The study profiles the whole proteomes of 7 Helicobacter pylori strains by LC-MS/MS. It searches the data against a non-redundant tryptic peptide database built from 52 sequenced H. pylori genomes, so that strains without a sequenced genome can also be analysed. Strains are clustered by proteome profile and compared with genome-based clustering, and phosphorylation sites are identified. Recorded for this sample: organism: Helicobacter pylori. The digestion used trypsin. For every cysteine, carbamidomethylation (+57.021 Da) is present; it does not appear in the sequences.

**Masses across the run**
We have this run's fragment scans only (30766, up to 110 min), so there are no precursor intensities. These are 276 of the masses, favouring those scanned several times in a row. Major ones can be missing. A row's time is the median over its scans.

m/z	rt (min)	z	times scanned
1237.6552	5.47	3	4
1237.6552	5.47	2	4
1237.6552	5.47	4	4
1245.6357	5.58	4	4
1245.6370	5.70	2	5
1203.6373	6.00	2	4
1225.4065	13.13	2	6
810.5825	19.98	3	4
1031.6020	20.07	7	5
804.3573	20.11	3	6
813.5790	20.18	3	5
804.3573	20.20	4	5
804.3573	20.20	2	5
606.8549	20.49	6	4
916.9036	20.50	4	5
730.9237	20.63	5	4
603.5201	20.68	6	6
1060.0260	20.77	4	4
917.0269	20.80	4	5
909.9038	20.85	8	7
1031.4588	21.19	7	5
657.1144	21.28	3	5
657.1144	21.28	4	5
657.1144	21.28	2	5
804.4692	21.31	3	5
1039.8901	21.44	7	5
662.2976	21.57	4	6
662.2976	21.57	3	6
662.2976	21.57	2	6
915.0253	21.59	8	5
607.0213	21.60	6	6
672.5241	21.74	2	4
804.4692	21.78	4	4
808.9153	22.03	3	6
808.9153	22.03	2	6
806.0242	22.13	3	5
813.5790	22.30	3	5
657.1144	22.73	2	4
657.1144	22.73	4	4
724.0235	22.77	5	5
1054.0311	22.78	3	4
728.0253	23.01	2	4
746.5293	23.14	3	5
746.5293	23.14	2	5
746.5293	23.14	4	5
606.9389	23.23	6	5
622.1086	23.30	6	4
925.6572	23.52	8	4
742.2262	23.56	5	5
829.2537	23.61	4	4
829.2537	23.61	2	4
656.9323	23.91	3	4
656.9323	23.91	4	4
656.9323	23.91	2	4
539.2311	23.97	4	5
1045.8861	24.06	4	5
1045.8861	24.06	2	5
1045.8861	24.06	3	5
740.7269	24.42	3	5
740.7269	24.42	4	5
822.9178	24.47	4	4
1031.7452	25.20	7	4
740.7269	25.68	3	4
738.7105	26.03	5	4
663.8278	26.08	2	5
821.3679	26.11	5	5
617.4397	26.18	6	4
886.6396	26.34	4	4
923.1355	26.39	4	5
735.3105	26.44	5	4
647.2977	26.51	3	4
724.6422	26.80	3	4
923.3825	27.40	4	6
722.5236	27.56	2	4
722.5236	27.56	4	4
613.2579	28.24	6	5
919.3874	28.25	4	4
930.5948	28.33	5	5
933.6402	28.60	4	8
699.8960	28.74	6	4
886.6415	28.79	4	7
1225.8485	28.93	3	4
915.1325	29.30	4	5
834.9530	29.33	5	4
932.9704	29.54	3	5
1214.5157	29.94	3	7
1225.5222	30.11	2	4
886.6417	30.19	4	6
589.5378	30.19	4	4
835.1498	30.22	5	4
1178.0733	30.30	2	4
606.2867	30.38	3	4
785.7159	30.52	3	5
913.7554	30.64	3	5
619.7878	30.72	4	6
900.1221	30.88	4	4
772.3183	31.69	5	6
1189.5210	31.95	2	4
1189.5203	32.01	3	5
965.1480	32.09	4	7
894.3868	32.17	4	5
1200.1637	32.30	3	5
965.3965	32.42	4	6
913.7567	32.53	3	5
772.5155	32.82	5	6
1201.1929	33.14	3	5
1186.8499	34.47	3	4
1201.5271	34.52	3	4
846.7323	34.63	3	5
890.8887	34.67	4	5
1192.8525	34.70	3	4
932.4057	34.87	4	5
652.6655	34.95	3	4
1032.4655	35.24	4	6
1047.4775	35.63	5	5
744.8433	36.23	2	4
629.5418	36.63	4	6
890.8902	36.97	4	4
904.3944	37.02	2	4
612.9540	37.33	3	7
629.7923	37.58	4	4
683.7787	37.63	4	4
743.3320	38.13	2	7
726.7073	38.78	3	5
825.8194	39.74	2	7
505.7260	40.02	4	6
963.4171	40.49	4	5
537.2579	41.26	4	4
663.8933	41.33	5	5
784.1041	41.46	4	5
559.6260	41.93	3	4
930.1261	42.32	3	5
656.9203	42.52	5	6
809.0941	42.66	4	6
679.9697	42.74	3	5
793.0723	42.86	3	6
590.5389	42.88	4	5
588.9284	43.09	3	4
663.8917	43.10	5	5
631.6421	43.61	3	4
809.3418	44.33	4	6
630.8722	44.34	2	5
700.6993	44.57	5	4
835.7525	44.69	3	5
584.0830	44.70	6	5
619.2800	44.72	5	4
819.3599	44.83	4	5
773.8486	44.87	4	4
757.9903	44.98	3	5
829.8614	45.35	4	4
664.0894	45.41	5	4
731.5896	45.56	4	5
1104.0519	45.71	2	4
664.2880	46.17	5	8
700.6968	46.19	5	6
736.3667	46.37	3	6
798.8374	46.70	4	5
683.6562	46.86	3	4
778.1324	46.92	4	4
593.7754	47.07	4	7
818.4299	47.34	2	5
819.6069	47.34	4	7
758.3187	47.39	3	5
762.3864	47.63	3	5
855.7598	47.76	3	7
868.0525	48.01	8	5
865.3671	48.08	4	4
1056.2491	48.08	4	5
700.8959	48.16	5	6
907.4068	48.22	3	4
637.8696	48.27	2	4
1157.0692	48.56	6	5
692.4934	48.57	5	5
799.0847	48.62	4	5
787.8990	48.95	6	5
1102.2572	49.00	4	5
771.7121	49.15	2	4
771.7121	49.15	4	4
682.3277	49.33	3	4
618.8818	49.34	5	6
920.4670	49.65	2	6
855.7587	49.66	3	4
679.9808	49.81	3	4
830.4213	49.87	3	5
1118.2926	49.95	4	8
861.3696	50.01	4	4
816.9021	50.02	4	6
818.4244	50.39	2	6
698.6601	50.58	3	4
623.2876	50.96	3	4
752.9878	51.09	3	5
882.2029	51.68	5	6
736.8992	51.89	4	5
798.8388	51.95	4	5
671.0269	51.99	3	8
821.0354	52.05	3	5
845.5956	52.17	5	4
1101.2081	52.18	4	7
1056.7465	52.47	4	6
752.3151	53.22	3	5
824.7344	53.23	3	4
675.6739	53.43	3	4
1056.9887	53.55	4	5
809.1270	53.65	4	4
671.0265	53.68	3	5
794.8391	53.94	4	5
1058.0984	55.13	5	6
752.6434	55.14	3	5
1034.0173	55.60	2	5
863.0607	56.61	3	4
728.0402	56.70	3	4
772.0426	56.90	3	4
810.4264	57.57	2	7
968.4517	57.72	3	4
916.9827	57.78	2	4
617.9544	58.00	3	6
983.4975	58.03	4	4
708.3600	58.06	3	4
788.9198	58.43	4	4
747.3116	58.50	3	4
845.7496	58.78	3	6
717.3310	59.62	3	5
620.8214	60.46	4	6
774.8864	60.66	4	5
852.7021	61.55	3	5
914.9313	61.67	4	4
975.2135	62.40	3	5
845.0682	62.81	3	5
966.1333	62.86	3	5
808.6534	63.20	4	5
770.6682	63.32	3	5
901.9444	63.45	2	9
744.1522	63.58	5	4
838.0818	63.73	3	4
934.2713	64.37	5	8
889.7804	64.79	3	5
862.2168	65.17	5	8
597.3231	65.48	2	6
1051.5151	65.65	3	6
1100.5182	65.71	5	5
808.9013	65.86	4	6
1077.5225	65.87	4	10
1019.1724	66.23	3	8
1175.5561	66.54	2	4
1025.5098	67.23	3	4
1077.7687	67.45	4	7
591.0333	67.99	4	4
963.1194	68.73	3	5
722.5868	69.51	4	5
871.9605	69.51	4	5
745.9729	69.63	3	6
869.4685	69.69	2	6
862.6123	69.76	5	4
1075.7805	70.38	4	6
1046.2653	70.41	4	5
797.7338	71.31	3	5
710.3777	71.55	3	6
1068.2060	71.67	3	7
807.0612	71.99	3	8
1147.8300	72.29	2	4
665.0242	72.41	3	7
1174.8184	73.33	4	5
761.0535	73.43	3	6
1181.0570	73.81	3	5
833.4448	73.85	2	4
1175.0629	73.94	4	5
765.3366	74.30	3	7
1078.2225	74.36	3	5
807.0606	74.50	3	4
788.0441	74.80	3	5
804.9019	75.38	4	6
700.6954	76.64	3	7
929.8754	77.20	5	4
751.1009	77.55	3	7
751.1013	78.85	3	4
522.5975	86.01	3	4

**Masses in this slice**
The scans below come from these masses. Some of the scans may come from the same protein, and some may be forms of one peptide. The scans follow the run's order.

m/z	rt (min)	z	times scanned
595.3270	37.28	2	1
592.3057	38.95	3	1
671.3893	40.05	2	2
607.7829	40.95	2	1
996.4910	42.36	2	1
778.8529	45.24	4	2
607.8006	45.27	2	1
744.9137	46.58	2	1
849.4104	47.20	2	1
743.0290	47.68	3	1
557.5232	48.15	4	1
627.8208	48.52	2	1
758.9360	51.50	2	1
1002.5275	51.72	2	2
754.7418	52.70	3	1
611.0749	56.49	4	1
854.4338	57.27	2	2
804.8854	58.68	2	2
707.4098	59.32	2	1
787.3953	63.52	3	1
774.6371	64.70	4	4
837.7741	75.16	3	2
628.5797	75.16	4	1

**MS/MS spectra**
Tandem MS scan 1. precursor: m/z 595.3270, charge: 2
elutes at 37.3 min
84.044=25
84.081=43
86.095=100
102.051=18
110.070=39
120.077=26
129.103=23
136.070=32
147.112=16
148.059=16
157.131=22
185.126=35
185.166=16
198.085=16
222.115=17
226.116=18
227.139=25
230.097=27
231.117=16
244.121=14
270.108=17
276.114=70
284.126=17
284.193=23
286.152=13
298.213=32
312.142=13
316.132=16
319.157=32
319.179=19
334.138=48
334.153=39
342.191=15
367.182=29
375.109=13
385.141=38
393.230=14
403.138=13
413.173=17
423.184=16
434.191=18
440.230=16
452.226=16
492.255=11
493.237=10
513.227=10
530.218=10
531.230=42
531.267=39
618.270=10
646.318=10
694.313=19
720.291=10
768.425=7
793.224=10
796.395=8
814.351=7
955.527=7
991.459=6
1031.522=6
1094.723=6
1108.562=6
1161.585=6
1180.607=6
Peak labels: imm(K-NH3) (84.081), imm(L/I) (86.095), y1-H2O (129.103), y1 (147.112), a2 (157.131), b2 (185.126), y2-H2O (244.121), PDG internal (270.108), ALV internal (284.193), b3 (298.213), y3 (319.157), y4 (434.191), y5-H2O (513.227), y5 (531.230), y6 (694.313)
Likeliest peptide: IALVVYPDGDK
P(correct): 0.99

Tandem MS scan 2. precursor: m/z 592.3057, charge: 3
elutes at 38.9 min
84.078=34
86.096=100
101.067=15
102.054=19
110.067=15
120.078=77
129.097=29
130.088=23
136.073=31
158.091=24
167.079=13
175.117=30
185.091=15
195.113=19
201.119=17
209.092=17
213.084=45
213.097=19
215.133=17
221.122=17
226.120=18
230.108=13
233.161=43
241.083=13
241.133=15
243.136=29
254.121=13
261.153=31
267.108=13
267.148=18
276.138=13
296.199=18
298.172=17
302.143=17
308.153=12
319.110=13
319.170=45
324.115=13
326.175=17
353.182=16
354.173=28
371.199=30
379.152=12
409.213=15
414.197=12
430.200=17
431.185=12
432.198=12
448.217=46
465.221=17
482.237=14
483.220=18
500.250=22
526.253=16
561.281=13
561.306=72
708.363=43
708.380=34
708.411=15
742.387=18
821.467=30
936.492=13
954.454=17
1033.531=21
Peak labels: imm(K-NH3) (84.078), imm(L/I) (86.096), imm(E) (102.054), imm(F) (120.078), y1-NH3 (158.091), y1 (175.117), PD-CO internal (185.091), PD internal (213.084), b2-NH3 (226.120), b2 (243.136), b5-H2O^2 (298.172), y3-NH3 (302.143), y3 (319.170), PDI internal (326.175), b3-H2O (353.182), b3-NH3 (354.173), b3 (371.199), y4-H2O (430.200), y4-NH3 (431.185), y4 (448.217), b4-H2O (482.237), b4-NH3 (483.220), b4 (500.250), y5 (561.306), y6 (708.363), b6 (742.387), y7 (821.467), y8 (936.492), b8 (954.454), y9 (1033.531)
Likeliest peptide: NKQEIEPDIFIESGR
P(correct): 0.99

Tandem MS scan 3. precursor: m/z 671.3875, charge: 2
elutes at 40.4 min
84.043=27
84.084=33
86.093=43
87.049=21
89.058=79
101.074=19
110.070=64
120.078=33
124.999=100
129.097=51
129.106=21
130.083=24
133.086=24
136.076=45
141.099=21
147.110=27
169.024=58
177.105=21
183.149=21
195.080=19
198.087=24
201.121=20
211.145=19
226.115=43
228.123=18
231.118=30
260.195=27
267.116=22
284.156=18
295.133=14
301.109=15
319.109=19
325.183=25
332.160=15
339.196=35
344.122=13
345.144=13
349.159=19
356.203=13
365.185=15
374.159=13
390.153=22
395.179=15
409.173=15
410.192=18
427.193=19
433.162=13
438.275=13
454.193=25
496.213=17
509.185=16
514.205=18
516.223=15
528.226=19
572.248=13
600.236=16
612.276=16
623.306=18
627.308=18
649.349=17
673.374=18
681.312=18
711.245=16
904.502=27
Peak labels: imm(E-H2O) (84.043), imm(K-NH3) (84.084), imm(Q) (101.074), y1-NH3 (130.083), y1 (147.110), a2 (183.149), b2 (211.145), y2 (260.195), b3 (339.196), b4 (438.275), y8 (904.502)
Likeliest peptide: LPQVSEESVLLK
P(correct): 0.90

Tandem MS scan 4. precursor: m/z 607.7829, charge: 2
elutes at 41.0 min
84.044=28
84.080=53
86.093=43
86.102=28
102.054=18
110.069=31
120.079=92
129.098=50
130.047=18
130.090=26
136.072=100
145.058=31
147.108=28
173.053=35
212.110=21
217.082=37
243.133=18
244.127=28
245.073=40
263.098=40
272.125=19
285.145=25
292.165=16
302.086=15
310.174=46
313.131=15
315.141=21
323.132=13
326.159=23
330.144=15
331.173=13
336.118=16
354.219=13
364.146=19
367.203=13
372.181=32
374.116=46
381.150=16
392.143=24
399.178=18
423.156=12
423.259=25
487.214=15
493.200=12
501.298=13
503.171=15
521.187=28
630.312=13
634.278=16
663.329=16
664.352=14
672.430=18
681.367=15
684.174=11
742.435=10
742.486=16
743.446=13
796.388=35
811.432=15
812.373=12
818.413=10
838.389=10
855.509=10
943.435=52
Peak labels: imm(E-H2O) (84.044), imm(K-NH3) (84.080), imm(E) (102.054), imm(F) (120.079), y1-NH3 (130.090), a2 (145.058), y1 (147.108), b2 (173.053), a3 (244.127), b3 (272.125), y2-H2O (292.165), y2 (310.174), DEE internal (374.116), FDE internal (392.143), y3 (423.259), FDEE internal (521.187), y5-H2O (663.329), y5 (681.367), y6 (796.388), y7 (943.435)
Likeliest peptide: DGVFDEELYK
P(correct): 0.99

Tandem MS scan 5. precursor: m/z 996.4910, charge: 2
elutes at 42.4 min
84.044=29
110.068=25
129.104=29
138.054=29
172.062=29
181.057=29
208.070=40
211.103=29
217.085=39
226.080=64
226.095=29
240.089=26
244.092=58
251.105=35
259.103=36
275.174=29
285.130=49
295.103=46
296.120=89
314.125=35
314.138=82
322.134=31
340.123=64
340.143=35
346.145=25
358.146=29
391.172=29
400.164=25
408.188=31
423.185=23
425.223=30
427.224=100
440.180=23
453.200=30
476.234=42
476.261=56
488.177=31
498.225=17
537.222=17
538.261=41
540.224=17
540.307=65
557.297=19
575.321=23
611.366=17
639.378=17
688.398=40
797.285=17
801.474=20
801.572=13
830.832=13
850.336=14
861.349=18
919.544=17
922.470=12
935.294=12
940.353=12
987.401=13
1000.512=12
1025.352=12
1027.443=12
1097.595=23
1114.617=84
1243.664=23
Peak labels: imm(E-H2O) (84.044), y1-H2O (129.104), b2-H2O (226.080), b2 (244.092), SNG internal (259.103), y3 (275.174), EPS-H2O internal (296.120), EPS internal (314.138), b3-H2O (340.123), b3 (358.146), PSEI internal (427.224), b4-H2O (453.200), y5 (476.234), PSEIL internal (540.307), y6-H2O (557.297), y6 (575.321), PSEILV internal (639.378), y7 (688.398), y8 (801.474), b7-NH3 (861.349), y10-NH3 (1000.512), y11-NH3 (1097.595), y11 (1114.617), y12 (1243.664)
Likeliest peptide: ENNLDYEPSEILVSNGAK
P(correct): 0.99

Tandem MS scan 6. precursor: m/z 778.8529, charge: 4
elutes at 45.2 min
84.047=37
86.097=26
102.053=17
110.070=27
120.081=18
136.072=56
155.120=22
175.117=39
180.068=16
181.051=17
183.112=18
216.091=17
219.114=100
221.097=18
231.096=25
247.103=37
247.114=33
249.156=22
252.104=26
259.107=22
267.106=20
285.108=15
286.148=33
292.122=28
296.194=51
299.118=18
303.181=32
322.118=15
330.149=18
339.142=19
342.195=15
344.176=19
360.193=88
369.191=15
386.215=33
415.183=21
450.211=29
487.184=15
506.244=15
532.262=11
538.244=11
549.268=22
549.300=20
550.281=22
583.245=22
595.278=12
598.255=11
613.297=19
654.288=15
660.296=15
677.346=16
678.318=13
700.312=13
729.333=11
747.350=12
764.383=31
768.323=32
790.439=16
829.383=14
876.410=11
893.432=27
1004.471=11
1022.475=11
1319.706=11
Peak labels: imm(L/I) (86.097), imm(E) (102.053), imm(H) (110.070), imm(F) (120.081), y1 (175.117), b2-CH4SO (183.112), a2 (219.114), b2 (247.114), y2-NH3 (286.148), b3-CH4SO (296.194), y2 (303.181), NHS internal (339.142), b3-H2O (342.195), ITE internal (344.176), b3 (360.193), y3-CH4SO (386.215), y3 (450.211), y4-CH4SO (549.268), y4 (613.297), b6-NH3 (747.350), b6 (764.383)
Likeliest peptide: M(+15.99)VLYQITEQNFNHSFSAEESQYM(+15.99)QR
P(correct): 0.90

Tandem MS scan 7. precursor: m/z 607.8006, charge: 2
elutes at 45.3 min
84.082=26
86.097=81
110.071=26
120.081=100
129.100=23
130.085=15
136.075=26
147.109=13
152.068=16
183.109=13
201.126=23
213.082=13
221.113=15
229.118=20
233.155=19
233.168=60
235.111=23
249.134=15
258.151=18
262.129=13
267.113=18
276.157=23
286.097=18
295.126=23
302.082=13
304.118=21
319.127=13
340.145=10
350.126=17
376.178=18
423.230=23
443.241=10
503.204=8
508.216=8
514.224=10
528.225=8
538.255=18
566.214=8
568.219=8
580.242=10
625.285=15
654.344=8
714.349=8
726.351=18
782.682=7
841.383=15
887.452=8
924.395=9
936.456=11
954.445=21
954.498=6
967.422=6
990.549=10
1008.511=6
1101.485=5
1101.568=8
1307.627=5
Peak labels: imm(K-NH3) (84.082), imm(L/I) (86.097), imm(F) (120.081), y1-H2O (129.100), y1-NH3 (130.085), y1 (147.109), LD-CO internal (201.126), LD internal (229.118), a2 (233.168), y2-H2O (258.151), y2 (276.157), DTS internal (304.118), y3 (423.230), y4 (538.255), y5 (625.285), y6 (726.351), y7 (841.383), y8-H2O (936.456), y8 (954.445), y9 (1101.485)
Likeliest peptide: LFLDTSDFEK
P(correct): 0.99

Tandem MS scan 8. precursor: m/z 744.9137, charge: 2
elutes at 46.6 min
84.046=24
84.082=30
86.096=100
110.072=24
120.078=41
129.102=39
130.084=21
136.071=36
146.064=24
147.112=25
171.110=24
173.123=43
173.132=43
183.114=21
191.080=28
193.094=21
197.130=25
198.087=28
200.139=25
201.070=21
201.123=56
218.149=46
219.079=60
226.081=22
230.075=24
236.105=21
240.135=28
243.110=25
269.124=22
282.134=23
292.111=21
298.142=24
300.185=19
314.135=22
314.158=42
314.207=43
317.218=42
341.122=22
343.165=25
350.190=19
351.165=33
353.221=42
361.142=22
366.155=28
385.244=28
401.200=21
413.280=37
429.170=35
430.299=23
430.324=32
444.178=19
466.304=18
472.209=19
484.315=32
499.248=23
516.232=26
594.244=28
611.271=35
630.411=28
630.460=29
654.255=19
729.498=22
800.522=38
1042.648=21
Peak labels: imm(Q-NH3) (84.046), imm(K-NH3) (84.082), imm(L/I) (86.096), y1-H2O (129.102), y1-NH3 (130.084), y1 (147.112), a2 (191.080), y2-H2O (200.139), b2-H2O (201.070), y2-NH3 (201.123), y2 (218.149), b2 (219.079), y3-NH3 (300.185), b3-H2O (314.158), SIL internal (314.207), y3 (317.218), LDN internal (343.165), y4-NH3 (413.280), DNQA internal (429.170), y4 (430.299), y6 (630.411), y8 (800.522)
Likeliest peptide: M(+15.99)ALDNQAVSILVAK
P(correct): 0.50
Other candidates: MSLDNQAVSILVAK (0.35)
Another sequence also explains some of the peaks.

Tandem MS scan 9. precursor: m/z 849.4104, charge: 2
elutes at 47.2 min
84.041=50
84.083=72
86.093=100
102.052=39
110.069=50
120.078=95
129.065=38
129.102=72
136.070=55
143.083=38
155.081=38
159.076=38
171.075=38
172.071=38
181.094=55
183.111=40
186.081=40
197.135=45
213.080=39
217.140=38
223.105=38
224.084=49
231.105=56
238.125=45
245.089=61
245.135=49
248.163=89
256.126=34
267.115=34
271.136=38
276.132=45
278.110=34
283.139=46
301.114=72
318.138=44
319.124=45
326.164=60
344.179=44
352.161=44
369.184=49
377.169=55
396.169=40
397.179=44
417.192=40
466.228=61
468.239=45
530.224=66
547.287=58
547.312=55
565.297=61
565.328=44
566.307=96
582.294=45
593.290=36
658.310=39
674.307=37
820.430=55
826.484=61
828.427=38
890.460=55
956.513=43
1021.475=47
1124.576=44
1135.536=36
Peak labels: no ion series assigned
Likeliest peptide: unknown

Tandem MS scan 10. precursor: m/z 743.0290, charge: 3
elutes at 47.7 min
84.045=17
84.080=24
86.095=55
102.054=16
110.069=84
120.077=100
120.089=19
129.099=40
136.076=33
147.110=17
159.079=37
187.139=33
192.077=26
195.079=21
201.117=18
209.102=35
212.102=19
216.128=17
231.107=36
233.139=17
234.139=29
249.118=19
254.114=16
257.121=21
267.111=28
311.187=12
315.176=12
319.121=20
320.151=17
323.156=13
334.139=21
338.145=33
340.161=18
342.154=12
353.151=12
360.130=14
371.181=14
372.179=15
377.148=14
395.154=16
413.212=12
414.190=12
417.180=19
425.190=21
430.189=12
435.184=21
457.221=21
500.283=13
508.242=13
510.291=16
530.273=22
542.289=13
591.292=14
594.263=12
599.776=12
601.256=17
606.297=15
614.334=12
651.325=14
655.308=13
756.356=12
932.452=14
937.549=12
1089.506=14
Peak labels: imm(E-H2O) (84.045), imm(K-NH3) (84.080), imm(L/I) (86.095), imm(E) (102.054), imm(H) (110.069), imm(F) (120.077), y1-H2O (129.099), y1 (147.110), a2 (159.079), y2-H2O (216.128), y2 (234.139), AFT internal (320.151), b3 (334.139), AHE internal (338.145), FGH internal (342.154), y6^2 (371.181), b4-H2O (417.180), b4 (435.184), IHQE internal (508.242), b5-H2O (530.273), b7 (756.356), b10 (1089.506)
Likeliest peptide: DAFTIAHEFGHM(+15.99)IHQELSK
P(correct): 0.90

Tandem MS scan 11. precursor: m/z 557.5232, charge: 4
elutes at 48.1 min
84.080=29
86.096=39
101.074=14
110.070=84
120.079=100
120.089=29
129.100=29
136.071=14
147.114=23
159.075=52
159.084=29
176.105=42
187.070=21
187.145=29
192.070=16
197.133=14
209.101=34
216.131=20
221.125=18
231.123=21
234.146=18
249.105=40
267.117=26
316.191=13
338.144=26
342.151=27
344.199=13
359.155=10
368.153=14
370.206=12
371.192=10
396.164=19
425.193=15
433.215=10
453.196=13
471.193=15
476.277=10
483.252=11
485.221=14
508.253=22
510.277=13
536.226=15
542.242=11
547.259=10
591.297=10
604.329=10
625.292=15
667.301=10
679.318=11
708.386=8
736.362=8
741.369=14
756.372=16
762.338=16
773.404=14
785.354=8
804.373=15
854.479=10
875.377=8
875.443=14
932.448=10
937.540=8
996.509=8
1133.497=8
The same neutral mass as scan 10, in a different charge state and at about the same time. Shared peaks include that scan's b7, y1 and y2.
Peak labels: imm(K-NH3) (84.080), imm(L/I) (86.096), imm(Q) (101.074), imm(H) (110.070), imm(F) (120.079), y1-H2O (129.100), y1 (147.114), a2 (159.075), b2 (187.070), y2-H2O (216.131), y2 (234.146), AHE internal (338.144), y6^2 (371.192), y4 (476.277), AHEF internal (485.221), IHQE internal (508.253), y5 (604.329), y12^2 (736.362), y6 (741.369), b7 (756.372), y7 (854.479), b16-NH3^2 (932.448)
Likeliest peptide: DAFTIAHEFGHM(+15.99)IHQELSK
P(correct): 0.90

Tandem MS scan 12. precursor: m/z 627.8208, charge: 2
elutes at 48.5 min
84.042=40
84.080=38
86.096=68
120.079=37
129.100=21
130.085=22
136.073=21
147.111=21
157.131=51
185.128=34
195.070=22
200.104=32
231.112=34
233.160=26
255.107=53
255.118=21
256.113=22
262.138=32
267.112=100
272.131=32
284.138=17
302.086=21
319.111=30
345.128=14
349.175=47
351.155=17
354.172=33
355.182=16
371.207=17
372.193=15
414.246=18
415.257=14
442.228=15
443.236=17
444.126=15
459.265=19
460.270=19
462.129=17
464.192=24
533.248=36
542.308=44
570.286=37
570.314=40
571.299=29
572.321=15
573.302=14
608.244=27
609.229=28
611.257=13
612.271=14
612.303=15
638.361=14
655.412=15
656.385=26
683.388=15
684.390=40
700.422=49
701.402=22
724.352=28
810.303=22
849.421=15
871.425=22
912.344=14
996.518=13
Peak labels: imm(Q-NH3) (84.042), imm(K-NH3) (84.080), imm(L/I) (86.096), imm(F) (120.079), y1-H2O (129.100), y1-NH3 (130.085), y1 (147.111), a2 (157.131), b2 (185.128), y2 (262.138), y3 (349.175), y6-NH3^2 (354.172), y4 (464.192), y5 (611.257), y6 (724.352), y7 (871.425)
Likeliest peptide: ALAQFLFDSDK
P(correct): 0.99

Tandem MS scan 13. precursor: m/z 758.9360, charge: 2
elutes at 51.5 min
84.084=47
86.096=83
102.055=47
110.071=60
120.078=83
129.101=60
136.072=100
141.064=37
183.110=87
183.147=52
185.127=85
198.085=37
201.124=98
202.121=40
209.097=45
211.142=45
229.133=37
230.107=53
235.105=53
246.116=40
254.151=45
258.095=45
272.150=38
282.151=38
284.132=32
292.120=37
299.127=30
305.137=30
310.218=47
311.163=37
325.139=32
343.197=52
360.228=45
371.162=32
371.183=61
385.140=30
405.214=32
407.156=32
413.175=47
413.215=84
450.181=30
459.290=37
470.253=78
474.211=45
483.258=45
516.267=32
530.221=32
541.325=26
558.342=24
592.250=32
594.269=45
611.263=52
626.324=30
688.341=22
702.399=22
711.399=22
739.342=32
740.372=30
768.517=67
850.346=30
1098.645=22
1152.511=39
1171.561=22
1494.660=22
Peak labels: imm(L/I) (86.096), imm(F) (120.078), y1-H2O (129.101), b2 (185.127), b3-H2O (254.151), b3 (272.150), y3-NH3 (343.197), y3 (360.228), LSFG internal (405.214), y4 (459.290), y5-NH3 (541.325), y5 (558.342), y7 (768.517), y10 (1098.645)
Likeliest peptide: ALSFGICPIVVVNK
P(correct): 0.99

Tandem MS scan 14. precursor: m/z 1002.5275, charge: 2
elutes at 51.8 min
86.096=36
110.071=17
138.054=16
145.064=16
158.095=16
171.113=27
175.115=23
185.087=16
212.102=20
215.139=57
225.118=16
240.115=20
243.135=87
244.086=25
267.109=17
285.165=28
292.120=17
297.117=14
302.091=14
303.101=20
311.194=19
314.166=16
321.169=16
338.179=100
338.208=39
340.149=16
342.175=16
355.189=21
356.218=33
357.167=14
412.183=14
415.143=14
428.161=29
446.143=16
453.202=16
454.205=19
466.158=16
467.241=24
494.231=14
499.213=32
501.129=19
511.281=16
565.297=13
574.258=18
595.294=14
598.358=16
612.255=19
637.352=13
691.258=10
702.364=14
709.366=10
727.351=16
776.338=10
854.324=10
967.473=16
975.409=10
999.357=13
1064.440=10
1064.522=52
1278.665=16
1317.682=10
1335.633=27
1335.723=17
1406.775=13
Peak labels: imm(L/I) (86.096), y1-NH3 (158.095), y1 (175.115), a2 (215.139), b2-H2O (225.118), b2 (243.135), y2 (338.179), b3-H2O (338.208), b3 (356.218), y3 (453.202), b4-H2O (467.241), PSNEA internal (499.213), b5 (598.358), y5 (637.352), y8 (967.473), y9 (1064.522), y11 (1278.665), y12-H2O (1317.682), y12 (1335.633)
Likeliest peptide: ELLELAGTLPSNEAIDYR
P(correct): 0.99

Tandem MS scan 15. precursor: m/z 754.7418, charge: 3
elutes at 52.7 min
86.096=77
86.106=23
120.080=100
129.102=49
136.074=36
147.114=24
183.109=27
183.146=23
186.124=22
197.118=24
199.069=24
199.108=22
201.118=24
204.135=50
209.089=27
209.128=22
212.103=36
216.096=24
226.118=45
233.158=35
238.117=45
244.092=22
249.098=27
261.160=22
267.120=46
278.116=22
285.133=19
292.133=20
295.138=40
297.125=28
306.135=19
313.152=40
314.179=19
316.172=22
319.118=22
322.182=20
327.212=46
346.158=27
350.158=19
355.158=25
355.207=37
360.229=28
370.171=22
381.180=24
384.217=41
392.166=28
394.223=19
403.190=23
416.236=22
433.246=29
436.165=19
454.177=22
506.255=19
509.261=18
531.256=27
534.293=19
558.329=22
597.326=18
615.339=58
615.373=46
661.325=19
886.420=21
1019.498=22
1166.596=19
Peak labels: imm(L/I) (86.096), imm(F) (120.080), y1-H2O (129.102), y1 (147.114), y2-H2O (186.124), y2 (204.135), GSF internal (292.133), GPTG internal (313.152), y4 (360.229), LSDS internal (403.190), b6 (531.256), y6 (558.329), y7-H2O (597.326), y7 (615.339)
Likeliest peptide: AGLSDSNKPIGSFLFLGPTGVGK
P(correct): 0.90

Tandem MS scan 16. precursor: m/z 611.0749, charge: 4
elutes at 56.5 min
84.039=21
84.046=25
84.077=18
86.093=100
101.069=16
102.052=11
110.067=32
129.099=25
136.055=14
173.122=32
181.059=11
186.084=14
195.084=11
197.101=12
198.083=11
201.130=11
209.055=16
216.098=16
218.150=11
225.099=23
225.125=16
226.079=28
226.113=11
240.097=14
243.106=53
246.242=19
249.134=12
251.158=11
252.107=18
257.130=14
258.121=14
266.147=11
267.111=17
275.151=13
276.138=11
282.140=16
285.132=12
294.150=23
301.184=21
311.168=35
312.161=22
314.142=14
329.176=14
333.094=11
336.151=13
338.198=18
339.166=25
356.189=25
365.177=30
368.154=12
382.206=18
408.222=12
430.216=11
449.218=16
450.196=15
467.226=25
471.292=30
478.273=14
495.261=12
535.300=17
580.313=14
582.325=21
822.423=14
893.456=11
Peak labels: imm(E-H2O) (84.046), imm(K-NH3) (84.077), a1 (101.069), imm(E) (102.052), y1-H2O (129.099), y2-NH3 (201.130), y2 (218.150), b2-H2O (225.099), b2-NH3 (226.079), b2 (243.106), y3-CH4SO (301.184), IQS-H2O internal (311.168), NQA internal (314.142), IQS internal (329.176), b3-NH3 (339.166), b3 (356.189), y3 (365.177), b4-NH3 (467.226), y5-CH4SO (471.292), y4 (478.273), y5 (535.300), b5-NH3 (580.313), b7-NH3 (822.423), b8-NH3 (893.456)
Likeliest peptide: QNIQLNQALIQSLENAQGLM(+15.99)AK
P(correct): 0.90

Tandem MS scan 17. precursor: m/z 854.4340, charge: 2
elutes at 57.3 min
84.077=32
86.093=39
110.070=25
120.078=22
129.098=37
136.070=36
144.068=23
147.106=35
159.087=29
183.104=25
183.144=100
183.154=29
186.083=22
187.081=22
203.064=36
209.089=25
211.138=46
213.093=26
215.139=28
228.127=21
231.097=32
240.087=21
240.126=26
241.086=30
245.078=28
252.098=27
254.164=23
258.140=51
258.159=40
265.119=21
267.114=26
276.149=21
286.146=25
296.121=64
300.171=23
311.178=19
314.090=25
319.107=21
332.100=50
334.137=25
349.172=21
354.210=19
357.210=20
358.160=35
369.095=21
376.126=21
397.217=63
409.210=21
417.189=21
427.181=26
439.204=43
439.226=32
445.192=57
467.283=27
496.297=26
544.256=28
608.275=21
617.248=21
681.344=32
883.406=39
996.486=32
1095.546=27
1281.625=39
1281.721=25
Peak labels: y2-H2O (258.140), y2 (276.149), a3 (286.146), b3-H2O (296.121), b4-H2O (409.210), y3 (439.226), y5 (681.344), y7 (883.406), y8 (996.486), y9 (1095.546), y10 (1281.625)
Likeliest peptide: DTPIWVLSDEIYEK
P(correct): 0.50
Other candidates: DTPIWVISDEIYEK (0.50)
Mass alone cannot separate the I and L versions.

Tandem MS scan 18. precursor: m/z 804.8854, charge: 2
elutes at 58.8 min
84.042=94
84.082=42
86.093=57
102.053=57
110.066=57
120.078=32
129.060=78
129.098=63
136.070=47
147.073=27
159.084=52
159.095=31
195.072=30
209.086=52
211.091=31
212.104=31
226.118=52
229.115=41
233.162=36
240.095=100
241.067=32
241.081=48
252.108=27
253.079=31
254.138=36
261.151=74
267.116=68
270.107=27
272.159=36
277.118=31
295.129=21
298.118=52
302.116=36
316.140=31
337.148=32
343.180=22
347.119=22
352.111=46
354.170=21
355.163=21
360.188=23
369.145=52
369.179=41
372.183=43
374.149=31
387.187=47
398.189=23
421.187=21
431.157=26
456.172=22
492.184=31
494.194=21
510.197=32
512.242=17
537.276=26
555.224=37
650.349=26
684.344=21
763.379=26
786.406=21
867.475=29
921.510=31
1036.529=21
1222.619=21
Peak labels: imm(E-H2O) (84.042), imm(K-NH3) (84.082), imm(L/I) (86.093), a1 (102.053), imm(F) (120.078), b2-H2O (240.095), b2-NH3 (241.081), y2 (261.151), LSA internal (272.159), b3-H2O (369.145), y3-H2O (372.183), DLSA internal (387.187), EWD internal (431.157), y4 (537.276), b4-H2O (555.224), y5 (650.349), y8 (921.510), y9 (1036.529), y10 (1222.619)
Likeliest peptide: EQEWDLSALFENK
P(correct): 0.99

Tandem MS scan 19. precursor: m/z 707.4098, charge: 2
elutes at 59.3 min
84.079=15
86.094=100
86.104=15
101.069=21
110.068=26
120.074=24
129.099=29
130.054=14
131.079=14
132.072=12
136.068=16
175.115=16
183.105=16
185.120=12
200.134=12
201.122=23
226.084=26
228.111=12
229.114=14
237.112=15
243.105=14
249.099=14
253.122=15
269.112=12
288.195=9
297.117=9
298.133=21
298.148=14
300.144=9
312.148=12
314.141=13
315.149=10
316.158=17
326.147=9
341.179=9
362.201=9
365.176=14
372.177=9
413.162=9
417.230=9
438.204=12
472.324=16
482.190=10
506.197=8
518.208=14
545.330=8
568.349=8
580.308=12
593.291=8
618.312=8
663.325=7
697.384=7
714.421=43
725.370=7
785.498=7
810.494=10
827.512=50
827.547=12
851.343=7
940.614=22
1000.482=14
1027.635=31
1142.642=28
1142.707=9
Peak labels: imm(L/I) (86.094), imm(Q) (101.069), a2 (131.079), y1 (175.115), y2 (288.195), NQA internal (314.141), y4 (472.324), y6-NH3 (697.384), y6 (714.421), y7-NH3 (810.494), y7 (827.512), y8 (940.614), y9 (1027.635), y10 (1142.642)
Likeliest peptide: SALDSLINQALLR
P(correct): 0.99

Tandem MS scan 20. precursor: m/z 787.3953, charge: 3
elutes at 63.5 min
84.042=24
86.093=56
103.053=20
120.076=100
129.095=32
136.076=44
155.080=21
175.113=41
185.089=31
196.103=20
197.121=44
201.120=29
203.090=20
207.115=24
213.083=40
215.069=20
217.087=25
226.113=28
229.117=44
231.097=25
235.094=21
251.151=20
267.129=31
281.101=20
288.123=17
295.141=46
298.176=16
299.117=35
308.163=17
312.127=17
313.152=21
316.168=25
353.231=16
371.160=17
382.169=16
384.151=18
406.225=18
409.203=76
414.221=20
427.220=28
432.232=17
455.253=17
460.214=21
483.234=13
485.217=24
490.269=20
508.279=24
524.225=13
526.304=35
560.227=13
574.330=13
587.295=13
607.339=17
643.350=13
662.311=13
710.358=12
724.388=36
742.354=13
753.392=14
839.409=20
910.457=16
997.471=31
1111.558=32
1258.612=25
Peak labels: imm(E-H2O) (84.042), y1 (175.113), b2-H2O (213.083), b2 (231.097), PGAS internal (313.152), AMI internal (316.168), b4-H2O (427.220), PGASF internal (460.214), y4 (490.269), b5-H2O (526.304), b6 (643.350), y6 (724.388), y7 (839.409), y8 (910.457), y9 (997.471), y10 (1111.558), y11 (1258.612)
Likeliest peptide: ETITVVPGASFFNSADSFAMIR
P(correct): 0.90

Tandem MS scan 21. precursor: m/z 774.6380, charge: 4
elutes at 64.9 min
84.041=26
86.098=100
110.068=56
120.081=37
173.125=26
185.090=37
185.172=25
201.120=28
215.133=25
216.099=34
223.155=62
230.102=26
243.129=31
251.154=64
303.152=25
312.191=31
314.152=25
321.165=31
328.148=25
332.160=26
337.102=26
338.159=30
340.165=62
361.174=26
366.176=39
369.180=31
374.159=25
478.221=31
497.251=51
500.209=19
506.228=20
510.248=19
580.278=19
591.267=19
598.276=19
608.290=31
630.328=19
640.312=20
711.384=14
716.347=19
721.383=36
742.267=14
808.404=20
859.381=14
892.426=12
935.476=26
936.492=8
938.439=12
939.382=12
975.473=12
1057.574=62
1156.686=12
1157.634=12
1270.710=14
Peak labels: imm(L/I) (86.098), imm(H) (110.068), imm(F) (120.081), a2 (223.155), b2 (251.154), y2 (312.191), b3 (366.176), b5-NH3 (591.267), b5 (608.290), b6 (721.383), b7 (808.404), b8 (936.492), y9 (1057.574)
Likeliest peptide: HIDNQISQESVDSMIEIVNANFSLVHR
P(correct): 0.60

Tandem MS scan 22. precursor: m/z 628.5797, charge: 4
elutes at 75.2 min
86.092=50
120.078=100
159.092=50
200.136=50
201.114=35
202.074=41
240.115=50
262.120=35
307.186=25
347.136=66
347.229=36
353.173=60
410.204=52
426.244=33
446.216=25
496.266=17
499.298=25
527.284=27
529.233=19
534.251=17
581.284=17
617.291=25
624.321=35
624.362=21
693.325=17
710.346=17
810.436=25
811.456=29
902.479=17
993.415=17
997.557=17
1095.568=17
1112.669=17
Peak labels: imm(F) (120.078), imm(W) (159.092), y3 (347.229), b3-H2O (353.173), b4-H2O (410.204), b5 (527.284), y5 (624.321), b7-H2O (710.346), y7 (810.436), y9 (1095.568)
Likeliest peptide: EQIGVNSFNLVSQVWSVYNSLK
P(correct): 0.60

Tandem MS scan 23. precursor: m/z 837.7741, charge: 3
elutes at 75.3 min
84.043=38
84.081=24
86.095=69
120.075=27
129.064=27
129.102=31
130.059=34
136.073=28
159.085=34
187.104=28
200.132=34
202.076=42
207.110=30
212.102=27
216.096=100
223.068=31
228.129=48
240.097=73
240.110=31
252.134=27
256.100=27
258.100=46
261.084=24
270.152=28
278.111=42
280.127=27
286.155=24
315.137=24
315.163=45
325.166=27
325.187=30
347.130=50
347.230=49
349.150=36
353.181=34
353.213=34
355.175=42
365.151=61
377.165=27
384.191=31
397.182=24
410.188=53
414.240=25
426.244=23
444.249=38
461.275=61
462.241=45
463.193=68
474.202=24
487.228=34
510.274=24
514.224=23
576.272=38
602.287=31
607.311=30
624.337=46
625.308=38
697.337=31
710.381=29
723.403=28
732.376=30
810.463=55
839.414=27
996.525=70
Peak labels: imm(E-H2O) (84.043), imm(K-NH3) (84.081), imm(L/I) (86.095), y1-H2O (129.102), imm(Y) (136.073), b2-H2O (240.097), VSQ internal (315.163), YNS-H2O internal (347.130), y3 (347.230), NSF internal (349.150), b3-H2O (353.181), YNS internal (365.151), NLVS internal (414.240), y4-NH3 (444.249), y4 (461.275), SFNL internal (462.241), NSFN internal (463.193), y5-NH3 (607.311), y5 (624.337), y6 (723.403), y8 (996.525)
Likeliest peptide: EQIGVNSFNLVSQVWSVYNSLK
P(correct): 0.90

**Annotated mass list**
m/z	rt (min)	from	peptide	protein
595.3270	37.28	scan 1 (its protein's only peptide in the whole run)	IALVVYPDGDK	rplB (rests on one peptide)
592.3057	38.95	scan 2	NKQEIEPDIFIESGR	Arginine decarboxylase (A0ABD4B6K2)
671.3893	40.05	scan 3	LPQVSEESVLLK	5'-nucleotidase, lipoprotein e(P4) family (A0ABD7CDB6)
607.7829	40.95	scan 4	DGVFDEELYK	Peptidylprolyl isomerase (A0AB36KDM9)
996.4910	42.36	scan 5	ENNLDYEPSEILVSNGAK	Aminotransferase (A0A438PUB5)
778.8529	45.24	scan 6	M(+15.99)VLYQITEQNFNHSFSAEESQYM(+15.99)QR	a variant or close relative of Peptidylprolyl isomerase (A0AB36KDM9)
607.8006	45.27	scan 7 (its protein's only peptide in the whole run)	LFLDTSDFEK	cadA (rests on one peptide)
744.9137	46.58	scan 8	M(+15.99)ALDNQAVSILVAK (uncertain)	-
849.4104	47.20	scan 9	unlabelled	-
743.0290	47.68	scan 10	DAFTIAHEFGHM(+15.99)IHQELSK	pepF1
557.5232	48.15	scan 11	DAFTIAHEFGHM(+15.99)IHQELSK	pepF1
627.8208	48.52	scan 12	ALAQFLFDSDK	Chaperone protein ClpB (A0ABD7CAX2)
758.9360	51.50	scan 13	ALSFGICPIVVVNK	bipA
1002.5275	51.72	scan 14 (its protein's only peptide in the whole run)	ELLELAGTLPSNEAIDYR	DUF1104 domain-containing protein (A0A7G1HTA1) (rests on one peptide)
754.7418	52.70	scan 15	AGLSDSNKPIGSFLFLGPTGVGK	Chaperone protein ClpB (A0ABD7CAX2)
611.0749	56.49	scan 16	QNIQLNQALIQSLENAQGLM(+15.99)AK	Chaperone protein ClpB (A0ABD7CAX2)
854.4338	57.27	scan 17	DTPIWVLSDEIYEK (I or L uncertain)	a variant or close relative of Aminotransferase (A0A438PUB5)
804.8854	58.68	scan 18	EQEWDLSALFENK	pepF1
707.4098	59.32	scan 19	SALDSLINQALLR	Peptidylprolyl isomerase (A0AB36KDM9)
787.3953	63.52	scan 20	ETITVVPGASFFNSADSFAMIR	scoB
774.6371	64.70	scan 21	HIDNQISQESVDSMIEIVNANFSLVHR (uncertain)	pepF1, if the peptide is right
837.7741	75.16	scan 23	EQIGVNSFNLVSQVWSVYNSLK	Outer membrane protein (A0A1Q9JC72)
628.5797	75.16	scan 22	EQIGVNSFNLVSQVWSVYNSLK (uncertain)	Outer membrane protein (A0A1Q9JC72), if the peptide is right

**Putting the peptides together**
- Scans 4, 6 and 19: 3 peptides of Peptidylprolyl isomerase (B0X41_07305, A0AB36KDM9) or of its close relatives.
- Scans 5 and 17: 2 peptides of Aminotransferase (ECC12_03885, A0A438PUB5) or of its close relatives.
- Scans 10, 11 and 18: 2 peptides of Oligoendopeptidase F, plasmid (pepF1, A0AAD1DBB7). These scans cover residues 3-15 and 362-380 of its 578 residues. Scan 21 may belong here too.
- Scans 12, 15 and 16: 3 peptides of Chaperone protein ClpB (HGK51_01360, A0ABD7CAX2). These scans cover residues 81-102, 589-611 and 617-627 of its 856 residues.